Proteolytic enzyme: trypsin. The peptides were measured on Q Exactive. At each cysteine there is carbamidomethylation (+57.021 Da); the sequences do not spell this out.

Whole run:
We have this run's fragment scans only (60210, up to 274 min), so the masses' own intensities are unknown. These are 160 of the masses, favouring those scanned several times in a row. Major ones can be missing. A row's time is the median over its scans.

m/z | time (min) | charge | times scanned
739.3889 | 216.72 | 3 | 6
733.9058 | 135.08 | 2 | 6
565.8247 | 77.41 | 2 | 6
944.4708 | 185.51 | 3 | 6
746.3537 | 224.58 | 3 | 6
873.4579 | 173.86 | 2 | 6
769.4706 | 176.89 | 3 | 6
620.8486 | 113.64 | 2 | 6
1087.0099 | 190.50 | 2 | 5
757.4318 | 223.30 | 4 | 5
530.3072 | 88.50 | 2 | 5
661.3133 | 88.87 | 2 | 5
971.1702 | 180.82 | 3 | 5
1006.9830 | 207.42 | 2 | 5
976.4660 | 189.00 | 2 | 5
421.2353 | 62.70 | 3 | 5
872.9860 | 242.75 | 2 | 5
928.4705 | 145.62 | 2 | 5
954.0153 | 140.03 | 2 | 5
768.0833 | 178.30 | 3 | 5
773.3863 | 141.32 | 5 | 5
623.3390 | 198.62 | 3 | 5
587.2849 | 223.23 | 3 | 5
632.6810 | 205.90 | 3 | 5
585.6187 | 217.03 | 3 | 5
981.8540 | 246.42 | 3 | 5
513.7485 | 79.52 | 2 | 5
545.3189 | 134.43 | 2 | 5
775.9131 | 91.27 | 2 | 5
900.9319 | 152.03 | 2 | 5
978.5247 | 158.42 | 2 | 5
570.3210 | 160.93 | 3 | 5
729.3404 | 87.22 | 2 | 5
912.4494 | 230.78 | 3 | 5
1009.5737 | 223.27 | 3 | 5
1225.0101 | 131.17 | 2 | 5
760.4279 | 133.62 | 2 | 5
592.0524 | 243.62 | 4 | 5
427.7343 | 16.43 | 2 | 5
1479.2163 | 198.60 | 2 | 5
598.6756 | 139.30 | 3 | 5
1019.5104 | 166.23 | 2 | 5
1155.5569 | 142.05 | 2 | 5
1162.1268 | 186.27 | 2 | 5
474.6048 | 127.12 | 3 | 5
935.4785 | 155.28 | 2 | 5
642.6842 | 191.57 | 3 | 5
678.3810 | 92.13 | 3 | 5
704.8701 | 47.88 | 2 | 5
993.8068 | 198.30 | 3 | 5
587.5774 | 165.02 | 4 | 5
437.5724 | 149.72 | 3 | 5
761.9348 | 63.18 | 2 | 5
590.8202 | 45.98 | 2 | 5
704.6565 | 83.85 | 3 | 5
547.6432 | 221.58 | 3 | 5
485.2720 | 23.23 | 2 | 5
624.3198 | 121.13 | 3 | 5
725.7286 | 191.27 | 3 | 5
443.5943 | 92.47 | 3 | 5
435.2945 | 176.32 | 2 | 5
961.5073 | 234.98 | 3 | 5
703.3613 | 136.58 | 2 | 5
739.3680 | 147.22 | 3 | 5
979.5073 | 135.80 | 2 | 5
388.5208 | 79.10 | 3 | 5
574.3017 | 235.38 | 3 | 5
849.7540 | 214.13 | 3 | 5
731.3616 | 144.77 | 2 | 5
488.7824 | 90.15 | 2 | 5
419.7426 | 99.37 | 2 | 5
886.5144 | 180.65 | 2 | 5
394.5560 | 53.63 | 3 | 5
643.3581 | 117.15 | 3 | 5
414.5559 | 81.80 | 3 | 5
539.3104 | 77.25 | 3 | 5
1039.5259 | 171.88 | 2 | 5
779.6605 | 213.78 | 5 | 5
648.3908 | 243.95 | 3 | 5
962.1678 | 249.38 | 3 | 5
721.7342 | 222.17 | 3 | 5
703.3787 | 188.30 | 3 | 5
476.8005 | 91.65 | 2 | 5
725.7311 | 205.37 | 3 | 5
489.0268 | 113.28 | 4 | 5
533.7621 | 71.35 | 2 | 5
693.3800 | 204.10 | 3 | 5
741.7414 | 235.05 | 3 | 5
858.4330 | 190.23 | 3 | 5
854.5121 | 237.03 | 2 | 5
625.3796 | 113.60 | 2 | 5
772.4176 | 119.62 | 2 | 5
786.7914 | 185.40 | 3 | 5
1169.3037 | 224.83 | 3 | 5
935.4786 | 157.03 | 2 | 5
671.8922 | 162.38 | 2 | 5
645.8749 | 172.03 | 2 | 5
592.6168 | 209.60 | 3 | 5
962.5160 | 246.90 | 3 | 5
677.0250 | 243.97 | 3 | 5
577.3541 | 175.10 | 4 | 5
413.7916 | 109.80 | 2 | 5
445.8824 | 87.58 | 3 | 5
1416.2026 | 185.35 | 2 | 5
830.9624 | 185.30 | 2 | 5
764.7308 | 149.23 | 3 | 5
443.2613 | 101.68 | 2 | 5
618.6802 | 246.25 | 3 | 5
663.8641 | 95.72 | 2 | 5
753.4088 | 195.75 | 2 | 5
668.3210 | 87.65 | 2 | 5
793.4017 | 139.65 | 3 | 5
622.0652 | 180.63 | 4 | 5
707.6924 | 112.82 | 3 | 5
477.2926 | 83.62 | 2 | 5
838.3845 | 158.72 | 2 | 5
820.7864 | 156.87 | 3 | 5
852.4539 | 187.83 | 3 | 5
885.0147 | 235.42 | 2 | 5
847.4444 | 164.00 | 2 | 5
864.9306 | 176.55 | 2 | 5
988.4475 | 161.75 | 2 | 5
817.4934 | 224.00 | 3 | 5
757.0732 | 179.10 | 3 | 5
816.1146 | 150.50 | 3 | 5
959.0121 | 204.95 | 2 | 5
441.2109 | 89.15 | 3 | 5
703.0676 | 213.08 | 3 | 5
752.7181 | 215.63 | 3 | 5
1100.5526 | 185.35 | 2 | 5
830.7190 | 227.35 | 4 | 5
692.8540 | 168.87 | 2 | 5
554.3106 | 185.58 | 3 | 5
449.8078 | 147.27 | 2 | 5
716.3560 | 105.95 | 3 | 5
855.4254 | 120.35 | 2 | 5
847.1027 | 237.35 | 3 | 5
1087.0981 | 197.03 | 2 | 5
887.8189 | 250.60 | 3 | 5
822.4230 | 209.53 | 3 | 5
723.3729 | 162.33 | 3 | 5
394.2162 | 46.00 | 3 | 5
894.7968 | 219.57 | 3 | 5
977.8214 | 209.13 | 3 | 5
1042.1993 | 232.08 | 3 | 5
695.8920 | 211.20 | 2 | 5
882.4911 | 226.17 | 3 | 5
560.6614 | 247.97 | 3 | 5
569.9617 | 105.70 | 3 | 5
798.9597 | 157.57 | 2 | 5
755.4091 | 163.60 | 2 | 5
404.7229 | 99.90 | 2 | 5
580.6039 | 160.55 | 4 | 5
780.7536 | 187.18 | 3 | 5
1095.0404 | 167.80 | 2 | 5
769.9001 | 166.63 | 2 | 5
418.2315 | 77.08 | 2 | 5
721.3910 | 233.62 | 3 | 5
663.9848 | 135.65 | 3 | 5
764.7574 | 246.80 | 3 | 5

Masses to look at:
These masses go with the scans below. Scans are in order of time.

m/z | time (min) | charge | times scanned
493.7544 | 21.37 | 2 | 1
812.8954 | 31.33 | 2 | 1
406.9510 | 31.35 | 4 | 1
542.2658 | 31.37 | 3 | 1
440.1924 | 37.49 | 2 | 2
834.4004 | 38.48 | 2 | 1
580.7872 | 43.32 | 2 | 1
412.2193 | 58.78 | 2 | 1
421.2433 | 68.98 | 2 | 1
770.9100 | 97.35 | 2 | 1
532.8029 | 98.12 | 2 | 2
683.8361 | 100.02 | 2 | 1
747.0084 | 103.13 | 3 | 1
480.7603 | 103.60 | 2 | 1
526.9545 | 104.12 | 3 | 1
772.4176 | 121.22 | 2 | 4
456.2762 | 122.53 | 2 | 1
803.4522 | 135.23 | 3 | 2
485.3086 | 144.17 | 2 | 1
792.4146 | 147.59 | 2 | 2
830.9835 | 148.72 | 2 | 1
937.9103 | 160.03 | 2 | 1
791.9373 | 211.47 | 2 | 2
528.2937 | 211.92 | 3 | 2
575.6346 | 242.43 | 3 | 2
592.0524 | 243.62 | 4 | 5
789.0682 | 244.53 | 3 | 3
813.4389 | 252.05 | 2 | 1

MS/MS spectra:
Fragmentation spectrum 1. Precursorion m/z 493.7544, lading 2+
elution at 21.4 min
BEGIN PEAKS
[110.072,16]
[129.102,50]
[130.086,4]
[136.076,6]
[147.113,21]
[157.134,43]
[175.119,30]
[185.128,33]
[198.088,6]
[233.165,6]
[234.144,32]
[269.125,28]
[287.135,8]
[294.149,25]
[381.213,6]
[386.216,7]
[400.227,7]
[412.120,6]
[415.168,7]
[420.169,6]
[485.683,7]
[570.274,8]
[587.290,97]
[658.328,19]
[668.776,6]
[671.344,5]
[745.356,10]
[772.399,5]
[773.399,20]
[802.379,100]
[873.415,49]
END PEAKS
Fragment assignments:
  157.134 a2
  175.119 y1
  185.128 b2
  269.125 internal-PGN
  287.135 internal-AGSA
  294.149 y6²⁺
  587.290 y6
  658.328 y7
  745.356 y8
  802.379 y9
  873.415 y10
Likeliest peptide: IAGSAPGNGSR (confident)

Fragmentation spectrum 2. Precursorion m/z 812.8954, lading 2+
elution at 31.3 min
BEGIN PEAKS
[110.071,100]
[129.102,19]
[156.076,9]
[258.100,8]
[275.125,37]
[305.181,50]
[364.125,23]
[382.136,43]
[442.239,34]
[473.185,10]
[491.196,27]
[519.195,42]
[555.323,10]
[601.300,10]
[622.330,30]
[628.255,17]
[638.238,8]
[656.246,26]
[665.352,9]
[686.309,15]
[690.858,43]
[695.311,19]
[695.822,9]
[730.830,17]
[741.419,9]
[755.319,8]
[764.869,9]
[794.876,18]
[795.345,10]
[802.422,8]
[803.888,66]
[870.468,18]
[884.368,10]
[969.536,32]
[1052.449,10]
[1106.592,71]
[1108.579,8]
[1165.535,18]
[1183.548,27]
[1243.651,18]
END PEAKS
Fragment assignments:
  110.071 imm(H)
  129.102 y1-H2O
  275.125 internal-HH
  305.181 y3
  364.125 b3-H2O
  382.136 b3
  442.239 y4
  491.196 a4
  519.195 b4
  555.323 y5
  622.330 y11²⁺
  628.255 a5
  638.238 b5-H2O
  656.246 b5
  690.858 y12²⁺
  695.311 b12-H2O²⁺
  730.830 b13-H2O²⁺
  741.419 y7
  755.319 b6
  803.888 precursor-H2O²⁺
  870.468 y8
  884.368 b7
  969.536 y9
  1052.449 b9-H2O
  1106.592 y10
  1165.535 b10-H2O
  1183.548 b10
  1243.651 y11
Likeliest peptide: EDHHHVESVLHSAK (confident)

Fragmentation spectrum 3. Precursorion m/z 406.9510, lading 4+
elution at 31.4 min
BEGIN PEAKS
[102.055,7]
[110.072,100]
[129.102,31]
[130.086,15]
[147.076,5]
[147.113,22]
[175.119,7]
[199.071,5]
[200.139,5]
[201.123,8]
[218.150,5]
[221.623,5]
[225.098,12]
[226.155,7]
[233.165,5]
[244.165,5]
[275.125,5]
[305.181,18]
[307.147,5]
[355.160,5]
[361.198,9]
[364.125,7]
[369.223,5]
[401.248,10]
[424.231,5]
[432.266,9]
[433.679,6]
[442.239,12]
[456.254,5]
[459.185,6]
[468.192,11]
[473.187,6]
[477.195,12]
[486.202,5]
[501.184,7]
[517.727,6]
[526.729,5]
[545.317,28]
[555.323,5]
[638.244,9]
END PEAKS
The same neutral mass as scan 2, in a different charge state and at about the same time. Shared peaks include that scan's y3, y4 and y5.
Fragment assignments:
  102.055 a1
  110.072 imm(H)
  129.102 y1-H2O
  130.086 y1-NH3
  147.113 y1
  200.139 y2-H2O
  201.123 y2-NH3
  218.150 y2
  221.623 y4²⁺
  225.098 internal-HS
  275.125 internal-HH
  305.181 y3
  364.125 b3-H2O
  424.231 y4-H2O
  433.679 b7-H2O²⁺
  442.239 y4
  477.195 b8-H2O²⁺
  486.202 b8²⁺
  501.184 b4-H2O
  526.729 b9-H2O²⁺
  555.323 y5
  638.244 b5-H2O
Likeliest peptide: EDHHHVESVLHSAK (fairly confident)

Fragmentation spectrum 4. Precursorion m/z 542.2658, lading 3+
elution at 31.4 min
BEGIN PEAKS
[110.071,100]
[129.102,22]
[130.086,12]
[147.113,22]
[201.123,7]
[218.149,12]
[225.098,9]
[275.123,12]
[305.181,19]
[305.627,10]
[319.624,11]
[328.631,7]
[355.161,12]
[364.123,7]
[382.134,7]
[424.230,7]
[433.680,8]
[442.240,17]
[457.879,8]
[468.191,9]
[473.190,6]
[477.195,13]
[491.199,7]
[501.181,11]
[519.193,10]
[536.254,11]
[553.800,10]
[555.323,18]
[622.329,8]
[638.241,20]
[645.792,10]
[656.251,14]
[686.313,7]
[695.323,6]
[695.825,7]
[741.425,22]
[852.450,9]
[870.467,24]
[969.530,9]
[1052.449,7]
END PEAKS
The same neutral mass as scan 2, at another charge and at about the same time. The peaks in common include that scan's b5, y3, y4, y5, y7, y8, y9 and y11²⁺.
Fragment assignments:
  110.071 imm(H)
  129.102 y1-H2O
  130.086 y1-NH3
  147.113 y1
  201.123 y2-NH3
  218.149 y2
  225.098 internal-HS
  275.123 internal-HH
  305.181 y3
  319.624 b5-H2O²⁺
  328.631 b5²⁺
  364.123 b3-H2O
  382.134 b3
  424.230 y4-H2O
  433.680 b7-H2O²⁺
  442.240 y4
  477.195 b8-H2O²⁺
  491.199 a4
  501.181 b4-H2O
  519.193 b4
  553.800 y10²⁺
  555.323 y5
  622.329 y11²⁺
  638.241 b5-H2O
  656.251 b5
  695.323 b12-H2O²⁺
  695.825 b12-H2O²⁺ M+1
  741.425 y7
  852.450 y8-H2O
  870.467 y8
  969.530 y9
  1052.449 b9-H2O
Likeliest peptide: EDHHHVESVLHSAK (confident)

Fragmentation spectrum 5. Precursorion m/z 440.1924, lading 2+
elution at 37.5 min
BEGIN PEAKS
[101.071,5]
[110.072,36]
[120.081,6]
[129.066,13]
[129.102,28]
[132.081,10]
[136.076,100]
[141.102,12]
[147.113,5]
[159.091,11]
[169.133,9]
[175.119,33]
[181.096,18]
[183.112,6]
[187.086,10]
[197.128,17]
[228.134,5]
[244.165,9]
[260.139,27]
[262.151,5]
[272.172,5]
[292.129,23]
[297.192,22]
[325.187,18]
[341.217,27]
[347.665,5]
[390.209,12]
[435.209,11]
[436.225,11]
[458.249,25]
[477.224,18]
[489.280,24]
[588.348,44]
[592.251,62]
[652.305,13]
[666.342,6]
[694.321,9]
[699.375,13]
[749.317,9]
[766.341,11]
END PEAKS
Fragment assignments:
  159.091 imm(W)
  175.119 y1
  260.139 a2
  477.224 y4
  592.251 y5
Likeliest peptide: TWDACAR (leaning)

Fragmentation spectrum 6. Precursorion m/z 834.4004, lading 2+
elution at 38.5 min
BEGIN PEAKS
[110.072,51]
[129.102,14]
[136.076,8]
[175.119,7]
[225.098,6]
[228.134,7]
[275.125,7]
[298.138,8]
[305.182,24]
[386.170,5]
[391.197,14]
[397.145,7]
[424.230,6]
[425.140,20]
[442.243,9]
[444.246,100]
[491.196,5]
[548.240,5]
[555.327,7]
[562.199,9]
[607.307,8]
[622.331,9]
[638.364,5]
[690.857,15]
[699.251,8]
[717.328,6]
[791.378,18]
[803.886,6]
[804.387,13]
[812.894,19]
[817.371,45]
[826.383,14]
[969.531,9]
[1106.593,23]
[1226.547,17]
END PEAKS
Against scan 2, the neutral mass is about 43.01 Da heavier. Recurring here: that scan's y3, y4, y5, y9, y10, y11²⁺ and y12²⁺. Shifted by that mass: scan 2's b3 to 425.140, b4 to 562.199, b5 to 699.251, b10 to 1226.547.
Fragment assignments:
  110.072 imm(H)
  129.102 y1-H2O
  225.098 internal-HS
  275.125 internal-HH
  305.182 y3
  397.145 a3
  424.230 y4-H2O
  425.140 b3
  442.243 y4
  548.240 b9-H2O²⁺
  555.327 y5
  562.199 b4
  622.331 y11²⁺
  690.857 y12²⁺
  699.251 b5
  969.531 y9
  1106.593 y10
  1226.547 b10
Likeliest peptide: [Carbamyl]-EDHHHVESVLHSAK (fairly confident)

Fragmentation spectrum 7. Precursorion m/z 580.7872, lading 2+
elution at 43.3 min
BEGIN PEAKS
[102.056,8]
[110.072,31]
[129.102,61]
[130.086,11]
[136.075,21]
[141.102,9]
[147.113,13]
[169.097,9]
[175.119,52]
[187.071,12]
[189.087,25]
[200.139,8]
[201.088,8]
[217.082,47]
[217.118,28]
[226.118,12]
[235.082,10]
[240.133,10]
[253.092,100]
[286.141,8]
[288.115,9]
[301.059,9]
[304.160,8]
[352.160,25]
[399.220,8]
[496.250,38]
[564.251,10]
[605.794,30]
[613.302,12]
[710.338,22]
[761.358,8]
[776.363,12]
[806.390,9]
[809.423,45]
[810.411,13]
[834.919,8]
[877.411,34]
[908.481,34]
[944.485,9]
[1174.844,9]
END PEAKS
Fragment assignments:
  110.072 imm(H)
  136.075 imm(Y)
  175.119 y1
  235.082 b2-H2O
  253.092 b2
  352.160 b3
  496.250 y4
  710.338 y6
  809.423 y7
  908.481 y8
Likeliest peptide: DHVVVDYGTR (leaning)

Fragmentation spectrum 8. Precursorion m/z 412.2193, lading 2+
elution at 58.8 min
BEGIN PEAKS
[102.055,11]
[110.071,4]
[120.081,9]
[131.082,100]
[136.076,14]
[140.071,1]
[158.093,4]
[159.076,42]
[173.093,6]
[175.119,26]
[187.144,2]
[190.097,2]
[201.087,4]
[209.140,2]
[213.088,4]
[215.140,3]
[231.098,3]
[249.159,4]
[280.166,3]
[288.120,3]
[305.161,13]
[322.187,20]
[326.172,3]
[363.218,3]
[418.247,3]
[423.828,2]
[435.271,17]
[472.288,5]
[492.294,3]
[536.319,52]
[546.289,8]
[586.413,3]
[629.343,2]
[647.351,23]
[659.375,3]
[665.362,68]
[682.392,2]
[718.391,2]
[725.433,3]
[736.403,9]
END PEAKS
Fragment assignments:
  102.055 imm(E)
  120.081 imm(F)
  131.082 a2
  158.093 y1-NH3
  159.076 b2
  173.093 internal-AE-CO
  175.119 y1
  187.144 internal-TL-CO
  201.087 internal-AE
  213.088 internal-ET-H2O
  215.140 internal-TL
  231.098 internal-ET
  288.120 b3
  305.161 y2-NH3
  322.187 y2
  418.247 y3-NH3
  435.271 y3
  536.319 y4
  647.351 y5-H2O
  665.362 y5
  718.391 y6-H2O
  736.403 y6
Likeliest peptide: SAETLFR (confident)

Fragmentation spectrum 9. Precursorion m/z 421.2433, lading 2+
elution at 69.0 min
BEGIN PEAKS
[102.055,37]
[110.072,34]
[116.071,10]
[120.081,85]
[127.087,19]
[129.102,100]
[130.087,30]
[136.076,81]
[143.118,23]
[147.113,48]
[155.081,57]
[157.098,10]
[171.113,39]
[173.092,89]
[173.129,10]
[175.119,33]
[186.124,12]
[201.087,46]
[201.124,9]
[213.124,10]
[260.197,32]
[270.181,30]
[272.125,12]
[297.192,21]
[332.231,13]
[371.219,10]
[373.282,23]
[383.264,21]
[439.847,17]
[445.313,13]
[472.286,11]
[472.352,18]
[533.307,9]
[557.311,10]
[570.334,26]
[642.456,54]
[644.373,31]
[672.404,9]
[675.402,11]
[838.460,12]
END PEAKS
Fragment assignments: none
Likeliest peptide: no reliable match

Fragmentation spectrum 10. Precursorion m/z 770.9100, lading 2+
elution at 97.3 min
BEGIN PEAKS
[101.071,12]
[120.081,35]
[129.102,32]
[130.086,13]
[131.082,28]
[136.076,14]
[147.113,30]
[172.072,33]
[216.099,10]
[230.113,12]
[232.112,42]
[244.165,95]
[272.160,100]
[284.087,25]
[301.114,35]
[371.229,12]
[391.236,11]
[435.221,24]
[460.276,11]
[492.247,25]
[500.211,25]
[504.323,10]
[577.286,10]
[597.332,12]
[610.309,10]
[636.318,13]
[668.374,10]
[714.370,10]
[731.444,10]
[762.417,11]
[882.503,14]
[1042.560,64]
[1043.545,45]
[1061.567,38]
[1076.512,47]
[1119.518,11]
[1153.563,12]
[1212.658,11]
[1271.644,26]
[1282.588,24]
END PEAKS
Fragment assignments:
  101.071 imm(Q)
  129.102 y1-H2O
  130.086 y1-NH3
  147.113 y1
  371.229 b4
  391.236 y7²⁺
  460.276 y4
  577.286 y10-NH3²⁺
  597.332 y5
  636.318 y11²⁺
  668.374 y6
  714.370 y13²⁺
  882.503 y8
  1153.563 y10-NH3
  1271.644 y11
Likeliest peptide: LGVTQCTIAHALEK (confident)

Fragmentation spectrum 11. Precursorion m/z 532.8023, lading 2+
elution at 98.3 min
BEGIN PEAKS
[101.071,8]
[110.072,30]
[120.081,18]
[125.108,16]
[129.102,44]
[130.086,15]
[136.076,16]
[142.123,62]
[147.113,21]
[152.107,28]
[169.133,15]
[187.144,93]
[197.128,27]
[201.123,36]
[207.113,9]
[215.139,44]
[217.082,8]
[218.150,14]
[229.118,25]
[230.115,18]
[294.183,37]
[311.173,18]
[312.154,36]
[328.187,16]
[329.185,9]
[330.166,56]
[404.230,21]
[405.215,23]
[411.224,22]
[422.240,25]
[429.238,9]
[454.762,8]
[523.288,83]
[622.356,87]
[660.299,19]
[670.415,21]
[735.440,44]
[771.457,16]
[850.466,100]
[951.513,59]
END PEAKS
Fragment assignments:
  101.071 imm(Q)
  120.081 imm(F)
  129.102 y1-H2O
  130.086 y1-NH3
  147.113 y1
  187.144 a2
  197.128 b2-H2O
  201.123 internal-VT
  215.139 b2
  217.082 internal-TD
  229.118 internal-DI
  230.115 internal-TQ
  294.183 y2
  311.173 internal-VTQ-H2O
  312.154 b3-H2O
  328.187 internal-DIV
  329.185 internal-VTQ
  330.166 b3
  404.230 y3-H2O
  405.215 y3-NH3
  422.240 y3
  429.238 internal-TDIV
  523.288 y4
  622.356 y5
  735.440 y6
  850.466 y7
  951.513 y8
Likeliest peptide: LTDIVTQFK (confident)

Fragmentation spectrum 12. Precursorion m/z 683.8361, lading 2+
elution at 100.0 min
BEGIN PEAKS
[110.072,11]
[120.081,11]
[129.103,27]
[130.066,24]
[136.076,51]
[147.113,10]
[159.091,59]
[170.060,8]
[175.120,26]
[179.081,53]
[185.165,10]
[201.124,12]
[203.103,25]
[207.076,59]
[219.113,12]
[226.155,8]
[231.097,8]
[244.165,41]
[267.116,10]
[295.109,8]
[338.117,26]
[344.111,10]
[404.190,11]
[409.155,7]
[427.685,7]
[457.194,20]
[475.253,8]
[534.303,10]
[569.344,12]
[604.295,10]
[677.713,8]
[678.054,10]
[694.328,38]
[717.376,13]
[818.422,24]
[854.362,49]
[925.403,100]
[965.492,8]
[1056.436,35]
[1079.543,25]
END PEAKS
Fragment assignments:
  120.081 imm(F)
  129.103 y1-H2O
  147.113 y1
  159.091 imm(W)
  201.124 y2-NH3
  475.253 y4
  604.295 y5
  717.376 y6
  818.422 y7
  965.492 y8
  1079.543 y9
Likeliest peptide: WTNFTLEEQAK (confident)

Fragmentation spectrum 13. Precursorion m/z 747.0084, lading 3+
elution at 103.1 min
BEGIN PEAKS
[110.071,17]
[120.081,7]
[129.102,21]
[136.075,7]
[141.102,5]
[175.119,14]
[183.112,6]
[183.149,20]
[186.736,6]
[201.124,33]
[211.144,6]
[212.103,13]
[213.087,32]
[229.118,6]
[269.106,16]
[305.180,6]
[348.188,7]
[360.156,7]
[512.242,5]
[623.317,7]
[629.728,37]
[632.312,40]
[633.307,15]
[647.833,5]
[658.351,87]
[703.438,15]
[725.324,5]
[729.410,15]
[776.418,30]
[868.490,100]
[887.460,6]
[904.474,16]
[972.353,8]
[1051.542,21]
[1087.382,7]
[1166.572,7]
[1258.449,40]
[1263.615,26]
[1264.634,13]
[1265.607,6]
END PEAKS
Fragment assignments:
  110.071 imm(H)
  129.102 y1-H2O
  183.149 internal-IP-CO
  211.144 internal-IP
  212.103 internal-PN
  269.106 b2
  348.188 y3
  512.242 internal-PNVNS
  629.728 b11²⁺
  658.351 y6
  868.490 y8
  972.353 b8
  1087.382 b9
  1258.449 b11
Likeliest peptide: HMIEDDCADNGIPLPNVNSK (fairly confident)

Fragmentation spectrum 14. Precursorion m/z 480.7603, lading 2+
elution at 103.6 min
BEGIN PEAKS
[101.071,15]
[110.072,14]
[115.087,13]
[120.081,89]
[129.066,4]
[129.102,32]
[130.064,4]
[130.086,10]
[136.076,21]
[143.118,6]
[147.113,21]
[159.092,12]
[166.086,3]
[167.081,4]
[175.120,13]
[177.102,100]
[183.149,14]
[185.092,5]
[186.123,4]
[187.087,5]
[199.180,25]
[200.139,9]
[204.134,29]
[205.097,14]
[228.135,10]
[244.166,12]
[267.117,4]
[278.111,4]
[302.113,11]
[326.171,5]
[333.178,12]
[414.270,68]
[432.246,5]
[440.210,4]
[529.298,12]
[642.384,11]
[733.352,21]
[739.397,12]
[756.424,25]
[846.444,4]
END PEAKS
Fragment assignments:
  120.081 imm(F)
  129.102 y1-H2O
  130.086 y1-NH3
  147.113 y1
  177.102 a2
  186.123 y2-H2O
  187.087 b2-H2O
  200.139 internal-NL-CO
  204.134 y2
  205.097 b2
  228.135 internal-NL
  302.113 b3-NH3
  326.171 internal-LDP
  414.270 y4
  440.210 internal-NLDP
  529.298 y5
  642.384 y6
  739.397 y7-NH3
  756.424 y7
Likeliest peptide: GFNLDPIGK (confident)

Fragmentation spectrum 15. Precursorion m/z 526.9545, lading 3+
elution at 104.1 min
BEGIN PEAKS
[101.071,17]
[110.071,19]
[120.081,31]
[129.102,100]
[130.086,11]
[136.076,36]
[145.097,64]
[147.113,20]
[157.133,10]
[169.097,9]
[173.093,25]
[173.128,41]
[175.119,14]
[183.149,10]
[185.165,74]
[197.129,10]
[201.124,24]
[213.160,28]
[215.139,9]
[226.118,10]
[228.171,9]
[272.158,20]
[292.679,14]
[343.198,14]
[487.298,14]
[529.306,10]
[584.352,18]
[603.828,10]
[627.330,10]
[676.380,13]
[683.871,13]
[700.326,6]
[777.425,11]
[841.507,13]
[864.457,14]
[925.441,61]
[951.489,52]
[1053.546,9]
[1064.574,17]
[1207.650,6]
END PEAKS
Fragment assignments:
  120.081 imm(F)
  175.119 y1
  228.171 b2
  343.198 b3
  1064.574 y9
Likeliest peptide: KVDTAKDGSEFLIR (leaning)

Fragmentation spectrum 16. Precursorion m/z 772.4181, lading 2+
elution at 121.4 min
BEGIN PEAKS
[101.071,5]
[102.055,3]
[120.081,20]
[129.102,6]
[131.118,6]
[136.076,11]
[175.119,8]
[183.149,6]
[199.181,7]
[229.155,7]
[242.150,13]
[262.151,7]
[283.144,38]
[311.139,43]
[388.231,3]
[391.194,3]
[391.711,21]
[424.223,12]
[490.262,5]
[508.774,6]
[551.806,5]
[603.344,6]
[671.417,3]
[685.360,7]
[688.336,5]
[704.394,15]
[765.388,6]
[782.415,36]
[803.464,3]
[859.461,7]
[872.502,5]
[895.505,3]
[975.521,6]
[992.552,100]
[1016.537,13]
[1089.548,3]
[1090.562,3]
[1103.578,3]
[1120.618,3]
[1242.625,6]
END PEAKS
Fragment assignments:
  101.071 imm(Q)
  102.055 imm(E)
  120.081 imm(F)
  136.076 imm(Y)
  175.119 y1
  283.144 a2
  311.139 b2
  388.231 y4
  391.711 y8²⁺
  424.223 b3
  551.806 y11-H2O²⁺
  685.360 y7
  765.388 y8-NH3
  782.415 y8
  895.505 y9
  975.521 y10-NH3
  992.552 y10
  1103.578 y11-NH3
  1120.618 y11
Likeliest peptide: FYLQPLPPAEAAAR (confident)
Likely also present: LQPHGEALTFEDGNVTLVESR, charge 3, m/z 771.39; its peaks: b2 242.150, y2 262.151, y3 391.194, y4 490.262, y5 603.344, y6 704.394, y7 803.464, y10 1089.548

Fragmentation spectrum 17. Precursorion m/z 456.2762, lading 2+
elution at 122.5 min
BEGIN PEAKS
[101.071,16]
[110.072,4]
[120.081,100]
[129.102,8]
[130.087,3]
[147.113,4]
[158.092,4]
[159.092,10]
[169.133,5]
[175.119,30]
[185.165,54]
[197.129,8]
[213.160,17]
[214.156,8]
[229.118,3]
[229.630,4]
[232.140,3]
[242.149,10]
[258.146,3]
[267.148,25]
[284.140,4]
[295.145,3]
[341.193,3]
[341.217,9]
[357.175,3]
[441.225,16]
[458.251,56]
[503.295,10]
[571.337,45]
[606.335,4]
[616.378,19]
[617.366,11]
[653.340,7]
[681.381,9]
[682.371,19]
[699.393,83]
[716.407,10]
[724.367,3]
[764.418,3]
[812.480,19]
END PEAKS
Fragment assignments:
  101.071 imm(Q)
  158.092 y1-NH3
  159.092 imm(W)
  175.119 y1
  185.165 a2
  213.160 b2
  214.156 internal-LQ-CO
  242.149 internal-LQ
  284.140 internal-PW
  341.217 b3
  441.225 y3-NH3
  458.251 y3
  571.337 y4
  682.371 y5-NH3
  699.393 y5
  812.480 y6
Likeliest peptide: VLQLPWR (fairly confident)

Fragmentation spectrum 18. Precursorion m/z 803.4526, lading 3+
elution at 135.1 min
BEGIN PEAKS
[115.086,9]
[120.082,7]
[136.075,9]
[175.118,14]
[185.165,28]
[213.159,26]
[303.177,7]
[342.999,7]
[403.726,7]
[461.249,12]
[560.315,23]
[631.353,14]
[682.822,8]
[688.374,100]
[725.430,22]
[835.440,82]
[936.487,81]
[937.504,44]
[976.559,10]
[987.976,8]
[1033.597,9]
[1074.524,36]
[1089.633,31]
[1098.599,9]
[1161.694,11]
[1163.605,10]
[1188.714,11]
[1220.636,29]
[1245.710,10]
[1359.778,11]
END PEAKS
Fragment assignments:
  120.082 imm(F)
  175.118 y1
  185.165 a2
  213.159 b2
  303.177 y3
  461.249 y5
  560.315 y6
  631.353 y7
  688.374 y8
  725.430 b7
  835.440 y9
  936.487 y10
  1089.633 b11
  1098.599 y24²⁺
  1163.605 y13
  1188.714 b12
  1220.636 y14
  1359.778 b15
Likeliest peptide: IVATRPSPPLGVGGGLTFGAVSAAGR (confident)

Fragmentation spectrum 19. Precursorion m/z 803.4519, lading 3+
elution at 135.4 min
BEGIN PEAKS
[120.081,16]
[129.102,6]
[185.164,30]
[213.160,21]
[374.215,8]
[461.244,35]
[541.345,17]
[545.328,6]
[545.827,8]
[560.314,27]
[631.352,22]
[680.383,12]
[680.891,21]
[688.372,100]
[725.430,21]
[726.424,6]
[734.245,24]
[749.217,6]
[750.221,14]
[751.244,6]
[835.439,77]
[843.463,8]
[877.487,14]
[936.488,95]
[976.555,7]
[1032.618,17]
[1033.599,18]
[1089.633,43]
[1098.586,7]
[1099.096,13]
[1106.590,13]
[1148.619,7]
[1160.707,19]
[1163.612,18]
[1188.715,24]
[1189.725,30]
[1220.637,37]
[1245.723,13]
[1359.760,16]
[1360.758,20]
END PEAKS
The same precursor as scan 18 and at about the same time. Shared peaks include that scan's y6, y7, y8, y9, y10, y13, y14 and y24²⁺.
Fragment assignments:
  120.081 imm(F)
  185.164 a2
  213.160 b2
  374.215 y4
  461.244 y5
  541.345 b5
  545.328 b11²⁺
  545.827 b11²⁺ M+1
  560.314 y6
  631.352 y7
  680.383 b15²⁺
  688.372 y8
  725.430 b7
  835.439 y9
  936.488 y10
  1032.618 b10
  1089.633 b11
  1098.586 y24²⁺
  1099.096 y24²⁺ M+1
  1106.590 y12
  1160.707 a12
  1163.612 y13
  1188.715 b12
  1189.725 b12 M+1
  1220.637 y14
  1245.723 b13
  1359.760 b15
  1360.758 b15 M+1
Likeliest peptide: IVATRPSPPLGVGGGLTFGAVSAAGR (confident)

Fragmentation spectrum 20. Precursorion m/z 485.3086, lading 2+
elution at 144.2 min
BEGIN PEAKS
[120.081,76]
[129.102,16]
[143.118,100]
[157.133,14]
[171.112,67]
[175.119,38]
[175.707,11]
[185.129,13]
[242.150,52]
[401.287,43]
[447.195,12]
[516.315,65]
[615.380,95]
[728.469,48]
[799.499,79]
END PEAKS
Fragment assignments:
  143.118 a2
  157.133 internal-LA-CO
  171.112 b2
  175.119 y1
  185.129 internal-LA
  242.150 b3
  401.287 y3
  516.315 y4
  615.380 y5
  728.469 y6
  799.499 y7
Likeliest peptide: GLALVDIIR (confident)

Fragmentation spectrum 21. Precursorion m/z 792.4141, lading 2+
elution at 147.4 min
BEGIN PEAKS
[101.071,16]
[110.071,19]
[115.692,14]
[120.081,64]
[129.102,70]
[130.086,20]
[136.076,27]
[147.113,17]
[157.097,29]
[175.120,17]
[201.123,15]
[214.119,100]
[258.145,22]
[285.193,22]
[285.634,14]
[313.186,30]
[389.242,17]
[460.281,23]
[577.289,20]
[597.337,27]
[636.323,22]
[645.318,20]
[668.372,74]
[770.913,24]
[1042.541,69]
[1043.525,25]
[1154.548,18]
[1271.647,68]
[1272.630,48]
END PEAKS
Relative to scan 10, the neutral mass is about 43.01 Da heavier. The peaks in common include that scan's y1, y4, y5, y6, y11 and y11²⁺.
Fragment assignments:
  101.071 imm(Q)
  110.071 imm(H)
  129.102 a1
  130.086 y1-NH3
  147.113 y1
  157.097 b1
  201.123 internal-VT
  214.119 b2
  258.145 y2-H2O
  285.193 a3
  313.186 b3
  389.242 y3
  460.281 y4
  577.289 y10-NH3²⁺
  597.337 y5
  636.323 y11²⁺
  668.372 y6
  1042.541 y9
  1271.647 y11
Likeliest peptide: [Carbamyl]-LGVTQCTIAHALEK (fairly confident)

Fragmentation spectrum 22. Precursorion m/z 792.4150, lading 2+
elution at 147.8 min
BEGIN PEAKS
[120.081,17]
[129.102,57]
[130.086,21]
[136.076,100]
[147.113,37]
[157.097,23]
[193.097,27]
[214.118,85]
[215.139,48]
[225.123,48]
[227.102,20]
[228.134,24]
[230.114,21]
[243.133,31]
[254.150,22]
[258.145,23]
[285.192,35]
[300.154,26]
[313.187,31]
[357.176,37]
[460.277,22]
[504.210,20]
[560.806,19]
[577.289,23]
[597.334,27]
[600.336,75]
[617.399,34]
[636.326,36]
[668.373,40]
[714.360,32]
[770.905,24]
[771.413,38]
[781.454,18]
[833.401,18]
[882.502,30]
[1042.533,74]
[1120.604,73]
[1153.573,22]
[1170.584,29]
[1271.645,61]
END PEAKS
Same precursor as scan 21 and at about the same time. The peaks in common include scan 21's b3, y1, y4, y5, y6, y9, y11 and y11²⁺.
Fragment assignments:
  129.102 a1
  130.086 y1-NH3
  147.113 y1
  157.097 b1
  214.118 b2
  215.139 internal-TI
  225.123 internal-LE-H2O
  230.114 internal-TQ
  243.133 internal-LE
  258.145 y2-H2O
  285.192 a3
  313.187 b3
  460.277 y4
  577.289 y10-NH3²⁺
  597.334 y5
  636.326 y11²⁺
  668.373 y6
  714.360 y13²⁺
  781.454 y7
  882.502 y8
  1042.533 y9
  1153.573 y10-NH3
  1170.584 y10
  1271.645 y11
Likeliest peptide: [Carbamyl]-LGVTQCTIAHALEK (fairly confident)

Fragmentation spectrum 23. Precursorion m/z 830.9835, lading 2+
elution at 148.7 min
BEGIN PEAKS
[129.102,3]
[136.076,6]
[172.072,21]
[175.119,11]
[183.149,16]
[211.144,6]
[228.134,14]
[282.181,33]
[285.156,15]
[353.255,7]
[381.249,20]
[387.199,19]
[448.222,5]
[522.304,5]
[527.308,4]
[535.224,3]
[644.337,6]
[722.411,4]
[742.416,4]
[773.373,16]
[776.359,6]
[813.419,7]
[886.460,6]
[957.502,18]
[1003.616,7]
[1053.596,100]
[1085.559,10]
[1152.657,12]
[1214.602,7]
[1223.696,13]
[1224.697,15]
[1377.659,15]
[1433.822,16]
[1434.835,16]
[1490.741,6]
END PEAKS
Fragment assignments:
  175.119 y1
  228.134 b2
  282.181 internal-PIA
  381.249 internal-PIAV
  527.308 y9²⁺
  742.416 y6
  1053.596 y9
  1152.657 y10
  1223.696 y11
  1224.697 y11 M+1
  1433.822 y13
  1434.835 y13 M+1
Likeliest peptide: VQPIAVPTIPVEEIR (fairly confident)

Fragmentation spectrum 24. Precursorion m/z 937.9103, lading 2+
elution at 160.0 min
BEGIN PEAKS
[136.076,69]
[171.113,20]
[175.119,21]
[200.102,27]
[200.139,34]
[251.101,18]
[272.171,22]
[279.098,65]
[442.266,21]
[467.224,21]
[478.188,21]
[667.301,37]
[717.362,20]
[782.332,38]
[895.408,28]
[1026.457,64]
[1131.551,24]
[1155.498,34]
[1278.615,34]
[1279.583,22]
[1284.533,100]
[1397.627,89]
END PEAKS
Fragment assignments:
  136.076 imm(Y)
  175.119 y1
  200.102 internal-AQ
  251.101 a2
  279.098 b2
  467.224 y3
  478.188 b4
  667.301 y5
  782.332 y6
  895.408 y7
  1026.457 y8
  1155.498 y9
  1284.533 y10
  1397.627 y11
Likeliest peptide: YDAQLEEMLDEAYER (confident)

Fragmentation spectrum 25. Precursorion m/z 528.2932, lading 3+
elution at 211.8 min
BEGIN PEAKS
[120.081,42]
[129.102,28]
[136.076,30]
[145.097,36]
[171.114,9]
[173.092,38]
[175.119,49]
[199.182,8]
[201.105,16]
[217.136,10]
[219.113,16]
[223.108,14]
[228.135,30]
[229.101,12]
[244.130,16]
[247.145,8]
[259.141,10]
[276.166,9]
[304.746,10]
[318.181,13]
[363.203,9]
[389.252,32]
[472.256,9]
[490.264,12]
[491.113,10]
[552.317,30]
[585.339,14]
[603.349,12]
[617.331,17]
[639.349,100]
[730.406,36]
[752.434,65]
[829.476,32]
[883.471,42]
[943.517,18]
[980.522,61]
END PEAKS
Fragment assignments:
  120.081 imm(F)
  136.076 imm(Y)
  145.097 a2
  173.092 b2
  175.119 y1
  201.105 internal-PM-CO
  219.113 internal-AF
  229.101 internal-PM
  244.130 b3
  247.145 internal-FV
  259.141 y2-NH3
  276.166 y2
  318.181 internal-AFV
  389.252 y3
  472.256 b5-H2O
  490.264 b5
  552.317 y4
  585.339 b6-H2O
  603.349 b6
  639.349 y5
  752.434 y6
  883.471 y7
  980.522 y8
Likeliest peptide: TAAFVLPMLSYITR (confident)

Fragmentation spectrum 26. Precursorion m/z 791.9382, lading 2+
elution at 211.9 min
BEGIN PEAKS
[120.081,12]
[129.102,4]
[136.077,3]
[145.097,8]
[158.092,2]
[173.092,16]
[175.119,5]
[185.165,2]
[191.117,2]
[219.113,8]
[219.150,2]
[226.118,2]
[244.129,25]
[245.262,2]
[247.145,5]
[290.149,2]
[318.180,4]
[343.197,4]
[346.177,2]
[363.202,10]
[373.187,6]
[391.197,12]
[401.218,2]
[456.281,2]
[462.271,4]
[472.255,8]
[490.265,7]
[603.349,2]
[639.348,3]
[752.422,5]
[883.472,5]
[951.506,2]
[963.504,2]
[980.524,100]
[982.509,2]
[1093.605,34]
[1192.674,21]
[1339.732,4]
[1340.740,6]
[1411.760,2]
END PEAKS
The same neutral mass as scan 25, at another charge and at about the same time. Shared peaks include that scan's b3, b5, b6, y1, y5, y6, y7 and y8.
Fragment assignments:
  120.081 imm(F)
  136.077 imm(Y)
  145.097 a2
  158.092 y1-NH3
  173.092 b2
  175.119 y1
  191.117 internal-AF-CO
  219.113 internal-AF
  219.150 internal-FV-CO
  226.118 b3-H2O
  244.129 b3
  247.145 internal-FV
  290.149 internal-AAF
  318.180 internal-AFV
  363.202 a4
  373.187 b4-H2O
  391.197 b4
  462.271 a5
  472.255 b5-H2O
  490.265 b5
  603.349 b6
  639.348 y5
  752.422 y6
  883.472 y7
  963.504 y8-NH3
  980.524 y8
  1093.605 y9
  1192.674 y10
  1339.732 y11
  1340.740 y11 M+1
Likeliest peptide: TAAFVLPMLSYITR (confident)

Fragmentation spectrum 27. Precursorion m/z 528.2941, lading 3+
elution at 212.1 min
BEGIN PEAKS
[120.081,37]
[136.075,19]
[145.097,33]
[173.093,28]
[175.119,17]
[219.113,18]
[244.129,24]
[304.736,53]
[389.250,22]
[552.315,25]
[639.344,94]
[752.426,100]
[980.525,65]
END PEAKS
The same neutral mass as scan 26, at another charge and at about the same time. The peaks in common include that scan's b2, b3, y1, y5, y6 and y8.
Fragment assignments:
  120.081 imm(F)
  136.075 imm(Y)
  145.097 a2
  173.093 b2
  175.119 y1
  219.113 internal-AF
  244.129 b3
  389.250 y3
  552.315 y4
  639.344 y5
  752.426 y6
  980.525 y8
Likeliest peptide: TAAFVLPMLSYITR (confident)

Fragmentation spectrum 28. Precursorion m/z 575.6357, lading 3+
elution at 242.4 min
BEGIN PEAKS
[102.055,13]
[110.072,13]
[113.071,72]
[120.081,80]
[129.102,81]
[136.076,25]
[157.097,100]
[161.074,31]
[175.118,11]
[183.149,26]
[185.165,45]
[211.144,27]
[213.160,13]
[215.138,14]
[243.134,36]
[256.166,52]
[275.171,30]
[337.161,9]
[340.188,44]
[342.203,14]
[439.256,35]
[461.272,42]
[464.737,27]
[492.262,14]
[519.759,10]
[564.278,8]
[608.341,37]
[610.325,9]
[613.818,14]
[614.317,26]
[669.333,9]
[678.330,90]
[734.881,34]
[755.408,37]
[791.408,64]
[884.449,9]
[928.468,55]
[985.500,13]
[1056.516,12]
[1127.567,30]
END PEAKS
Fragment assignments: none
Likeliest peptide: unassigned

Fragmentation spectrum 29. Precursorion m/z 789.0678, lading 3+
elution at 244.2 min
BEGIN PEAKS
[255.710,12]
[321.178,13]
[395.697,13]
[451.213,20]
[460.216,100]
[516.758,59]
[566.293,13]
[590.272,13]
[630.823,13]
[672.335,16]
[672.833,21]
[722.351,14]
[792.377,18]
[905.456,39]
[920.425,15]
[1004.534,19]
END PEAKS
Fragment assignments:
  321.178 y3
  395.697 b7²⁺
  451.213 b8-H2O²⁺
  460.216 b8²⁺
  516.758 b9²⁺
  566.293 b10²⁺
  590.272 b5
  630.823 b11²⁺
  672.335 b12-H2O²⁺
  672.833 b12-H2O²⁺ M+1
  792.377 y7
  905.456 y8
  1004.534 y9
Likeliest peptide: HLSDHLSELVETVLNDLESSK (confident)

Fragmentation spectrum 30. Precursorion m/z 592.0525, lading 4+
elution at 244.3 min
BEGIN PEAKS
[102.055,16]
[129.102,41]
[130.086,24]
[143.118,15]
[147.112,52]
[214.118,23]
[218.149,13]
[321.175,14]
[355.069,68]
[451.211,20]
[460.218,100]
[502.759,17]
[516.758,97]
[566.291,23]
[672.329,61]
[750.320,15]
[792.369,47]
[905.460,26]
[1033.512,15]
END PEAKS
Same neutral mass as scan 29, at another charge and at about the same time. Shared peaks include that scan's b8²⁺, b9²⁺, b10²⁺, y3, y7 and y8.
Fragment assignments:
  102.055 imm(E)
  129.102 y1-H2O
  130.086 y1-NH3
  147.112 y1
  321.175 y3
  451.211 b8-H2O²⁺
  460.218 b8²⁺
  502.759 y9²⁺
  516.758 b9²⁺
  566.291 b10²⁺
  672.329 b12-H2O²⁺
  792.369 y7
  905.460 y8
Likeliest peptide: HLSDHLSELVETVLNDLESSK (fairly confident)

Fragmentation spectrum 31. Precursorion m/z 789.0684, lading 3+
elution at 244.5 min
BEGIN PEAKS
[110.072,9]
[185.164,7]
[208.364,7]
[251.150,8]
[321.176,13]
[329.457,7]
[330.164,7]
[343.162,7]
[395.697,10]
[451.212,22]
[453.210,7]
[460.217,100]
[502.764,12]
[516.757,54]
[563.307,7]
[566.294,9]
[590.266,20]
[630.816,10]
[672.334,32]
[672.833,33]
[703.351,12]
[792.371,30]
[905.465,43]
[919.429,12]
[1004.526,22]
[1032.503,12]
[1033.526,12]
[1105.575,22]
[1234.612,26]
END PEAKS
Same precursor as scan 29 and at about the same time. Shared peaks include scan 29's b8²⁺, b9²⁺, b10²⁺, b11²⁺, y3, y7, y8 and y9.
Fragment assignments:
  110.072 imm(H)
  251.150 b2
  321.176 y3
  330.164 internal-LSE
  343.162 internal-LND
  395.697 b7²⁺
  451.212 b8-H2O²⁺
  453.210 b4
  460.217 b8²⁺
  502.764 y9²⁺
  516.757 b9²⁺
  563.307 y5
  566.294 b10²⁺
  590.266 b5
  630.816 b11²⁺
  672.334 b12-H2O²⁺
  672.833 b12-H2O²⁺ M+1
  703.351 b6
  792.371 y7
  905.465 y8
  919.429 b8
  1004.526 y9
  1032.503 b9
  1105.575 y10
  1234.612 y11
Likeliest peptide: HLSDHLSELVETVLNDLESSK (confident)

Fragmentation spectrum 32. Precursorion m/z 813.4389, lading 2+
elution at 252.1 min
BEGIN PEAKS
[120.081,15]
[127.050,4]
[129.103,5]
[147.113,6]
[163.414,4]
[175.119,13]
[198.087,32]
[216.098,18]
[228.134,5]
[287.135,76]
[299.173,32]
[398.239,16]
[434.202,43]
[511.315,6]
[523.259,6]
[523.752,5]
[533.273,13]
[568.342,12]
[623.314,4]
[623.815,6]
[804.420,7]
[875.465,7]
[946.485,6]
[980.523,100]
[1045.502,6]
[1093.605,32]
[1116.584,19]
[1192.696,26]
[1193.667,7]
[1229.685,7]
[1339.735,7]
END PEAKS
Fragment assignments:
  120.081 imm(F)
  175.119 y1
  198.087 b2-H2O
  216.098 b2
  287.135 b3
  434.202 b4
  533.273 b5
  980.523 y8
  1093.605 y9
  1339.735 y11
Likeliest peptide: [Carbamyl]-TAAFVLPMLSYITR (tentative)

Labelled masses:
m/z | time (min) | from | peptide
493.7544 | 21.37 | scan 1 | IAGSAPGNGSR
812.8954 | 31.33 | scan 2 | EDHHHVESVLHSAK
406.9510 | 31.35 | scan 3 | EDHHHVESVLHSAK
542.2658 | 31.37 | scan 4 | EDHHHVESVLHSAK
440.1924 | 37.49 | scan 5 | TWDACAR (uncertain)
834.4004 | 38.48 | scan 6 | [Carbamyl]-EDHHHVESVLHSAK
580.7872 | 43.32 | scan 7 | DHVVVDYGTR (uncertain)
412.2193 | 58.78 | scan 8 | SAETLFR
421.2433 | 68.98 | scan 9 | not assigned
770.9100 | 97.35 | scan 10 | LGVTQCTIAHALEK
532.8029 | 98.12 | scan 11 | LTDIVTQFK
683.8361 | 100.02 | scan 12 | WTNFTLEEQAK
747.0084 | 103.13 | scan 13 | HMIEDDCADNGIPLPNVNSK
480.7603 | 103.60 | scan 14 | GFNLDPIGK
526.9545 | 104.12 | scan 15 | KVDTAKDGSEFLIR (uncertain)
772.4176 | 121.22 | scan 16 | FYLQPLPPAEAAAR
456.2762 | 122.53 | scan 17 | VLQLPWR
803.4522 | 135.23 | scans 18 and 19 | IVATRPSPPLGVGGGLTFGAVSAAGR
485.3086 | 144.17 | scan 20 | GLALVDIIR
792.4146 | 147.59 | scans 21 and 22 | [Carbamyl]-LGVTQCTIAHALEK
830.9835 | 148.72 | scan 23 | VQPIAVPTIPVEEIR
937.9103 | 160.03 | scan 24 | YDAQLEEMLDEAYER
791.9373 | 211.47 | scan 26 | TAAFVLPMLSYITR
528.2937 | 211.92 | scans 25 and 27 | TAAFVLPMLSYITR
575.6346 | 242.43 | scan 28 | not assigned
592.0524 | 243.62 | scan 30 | HLSDHLSELVETVLNDLESSK
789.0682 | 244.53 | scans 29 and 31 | HLSDHLSELVETVLNDLESSK
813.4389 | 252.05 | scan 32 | [Carbamyl]-TAAFVLPMLSYITR (only a guess)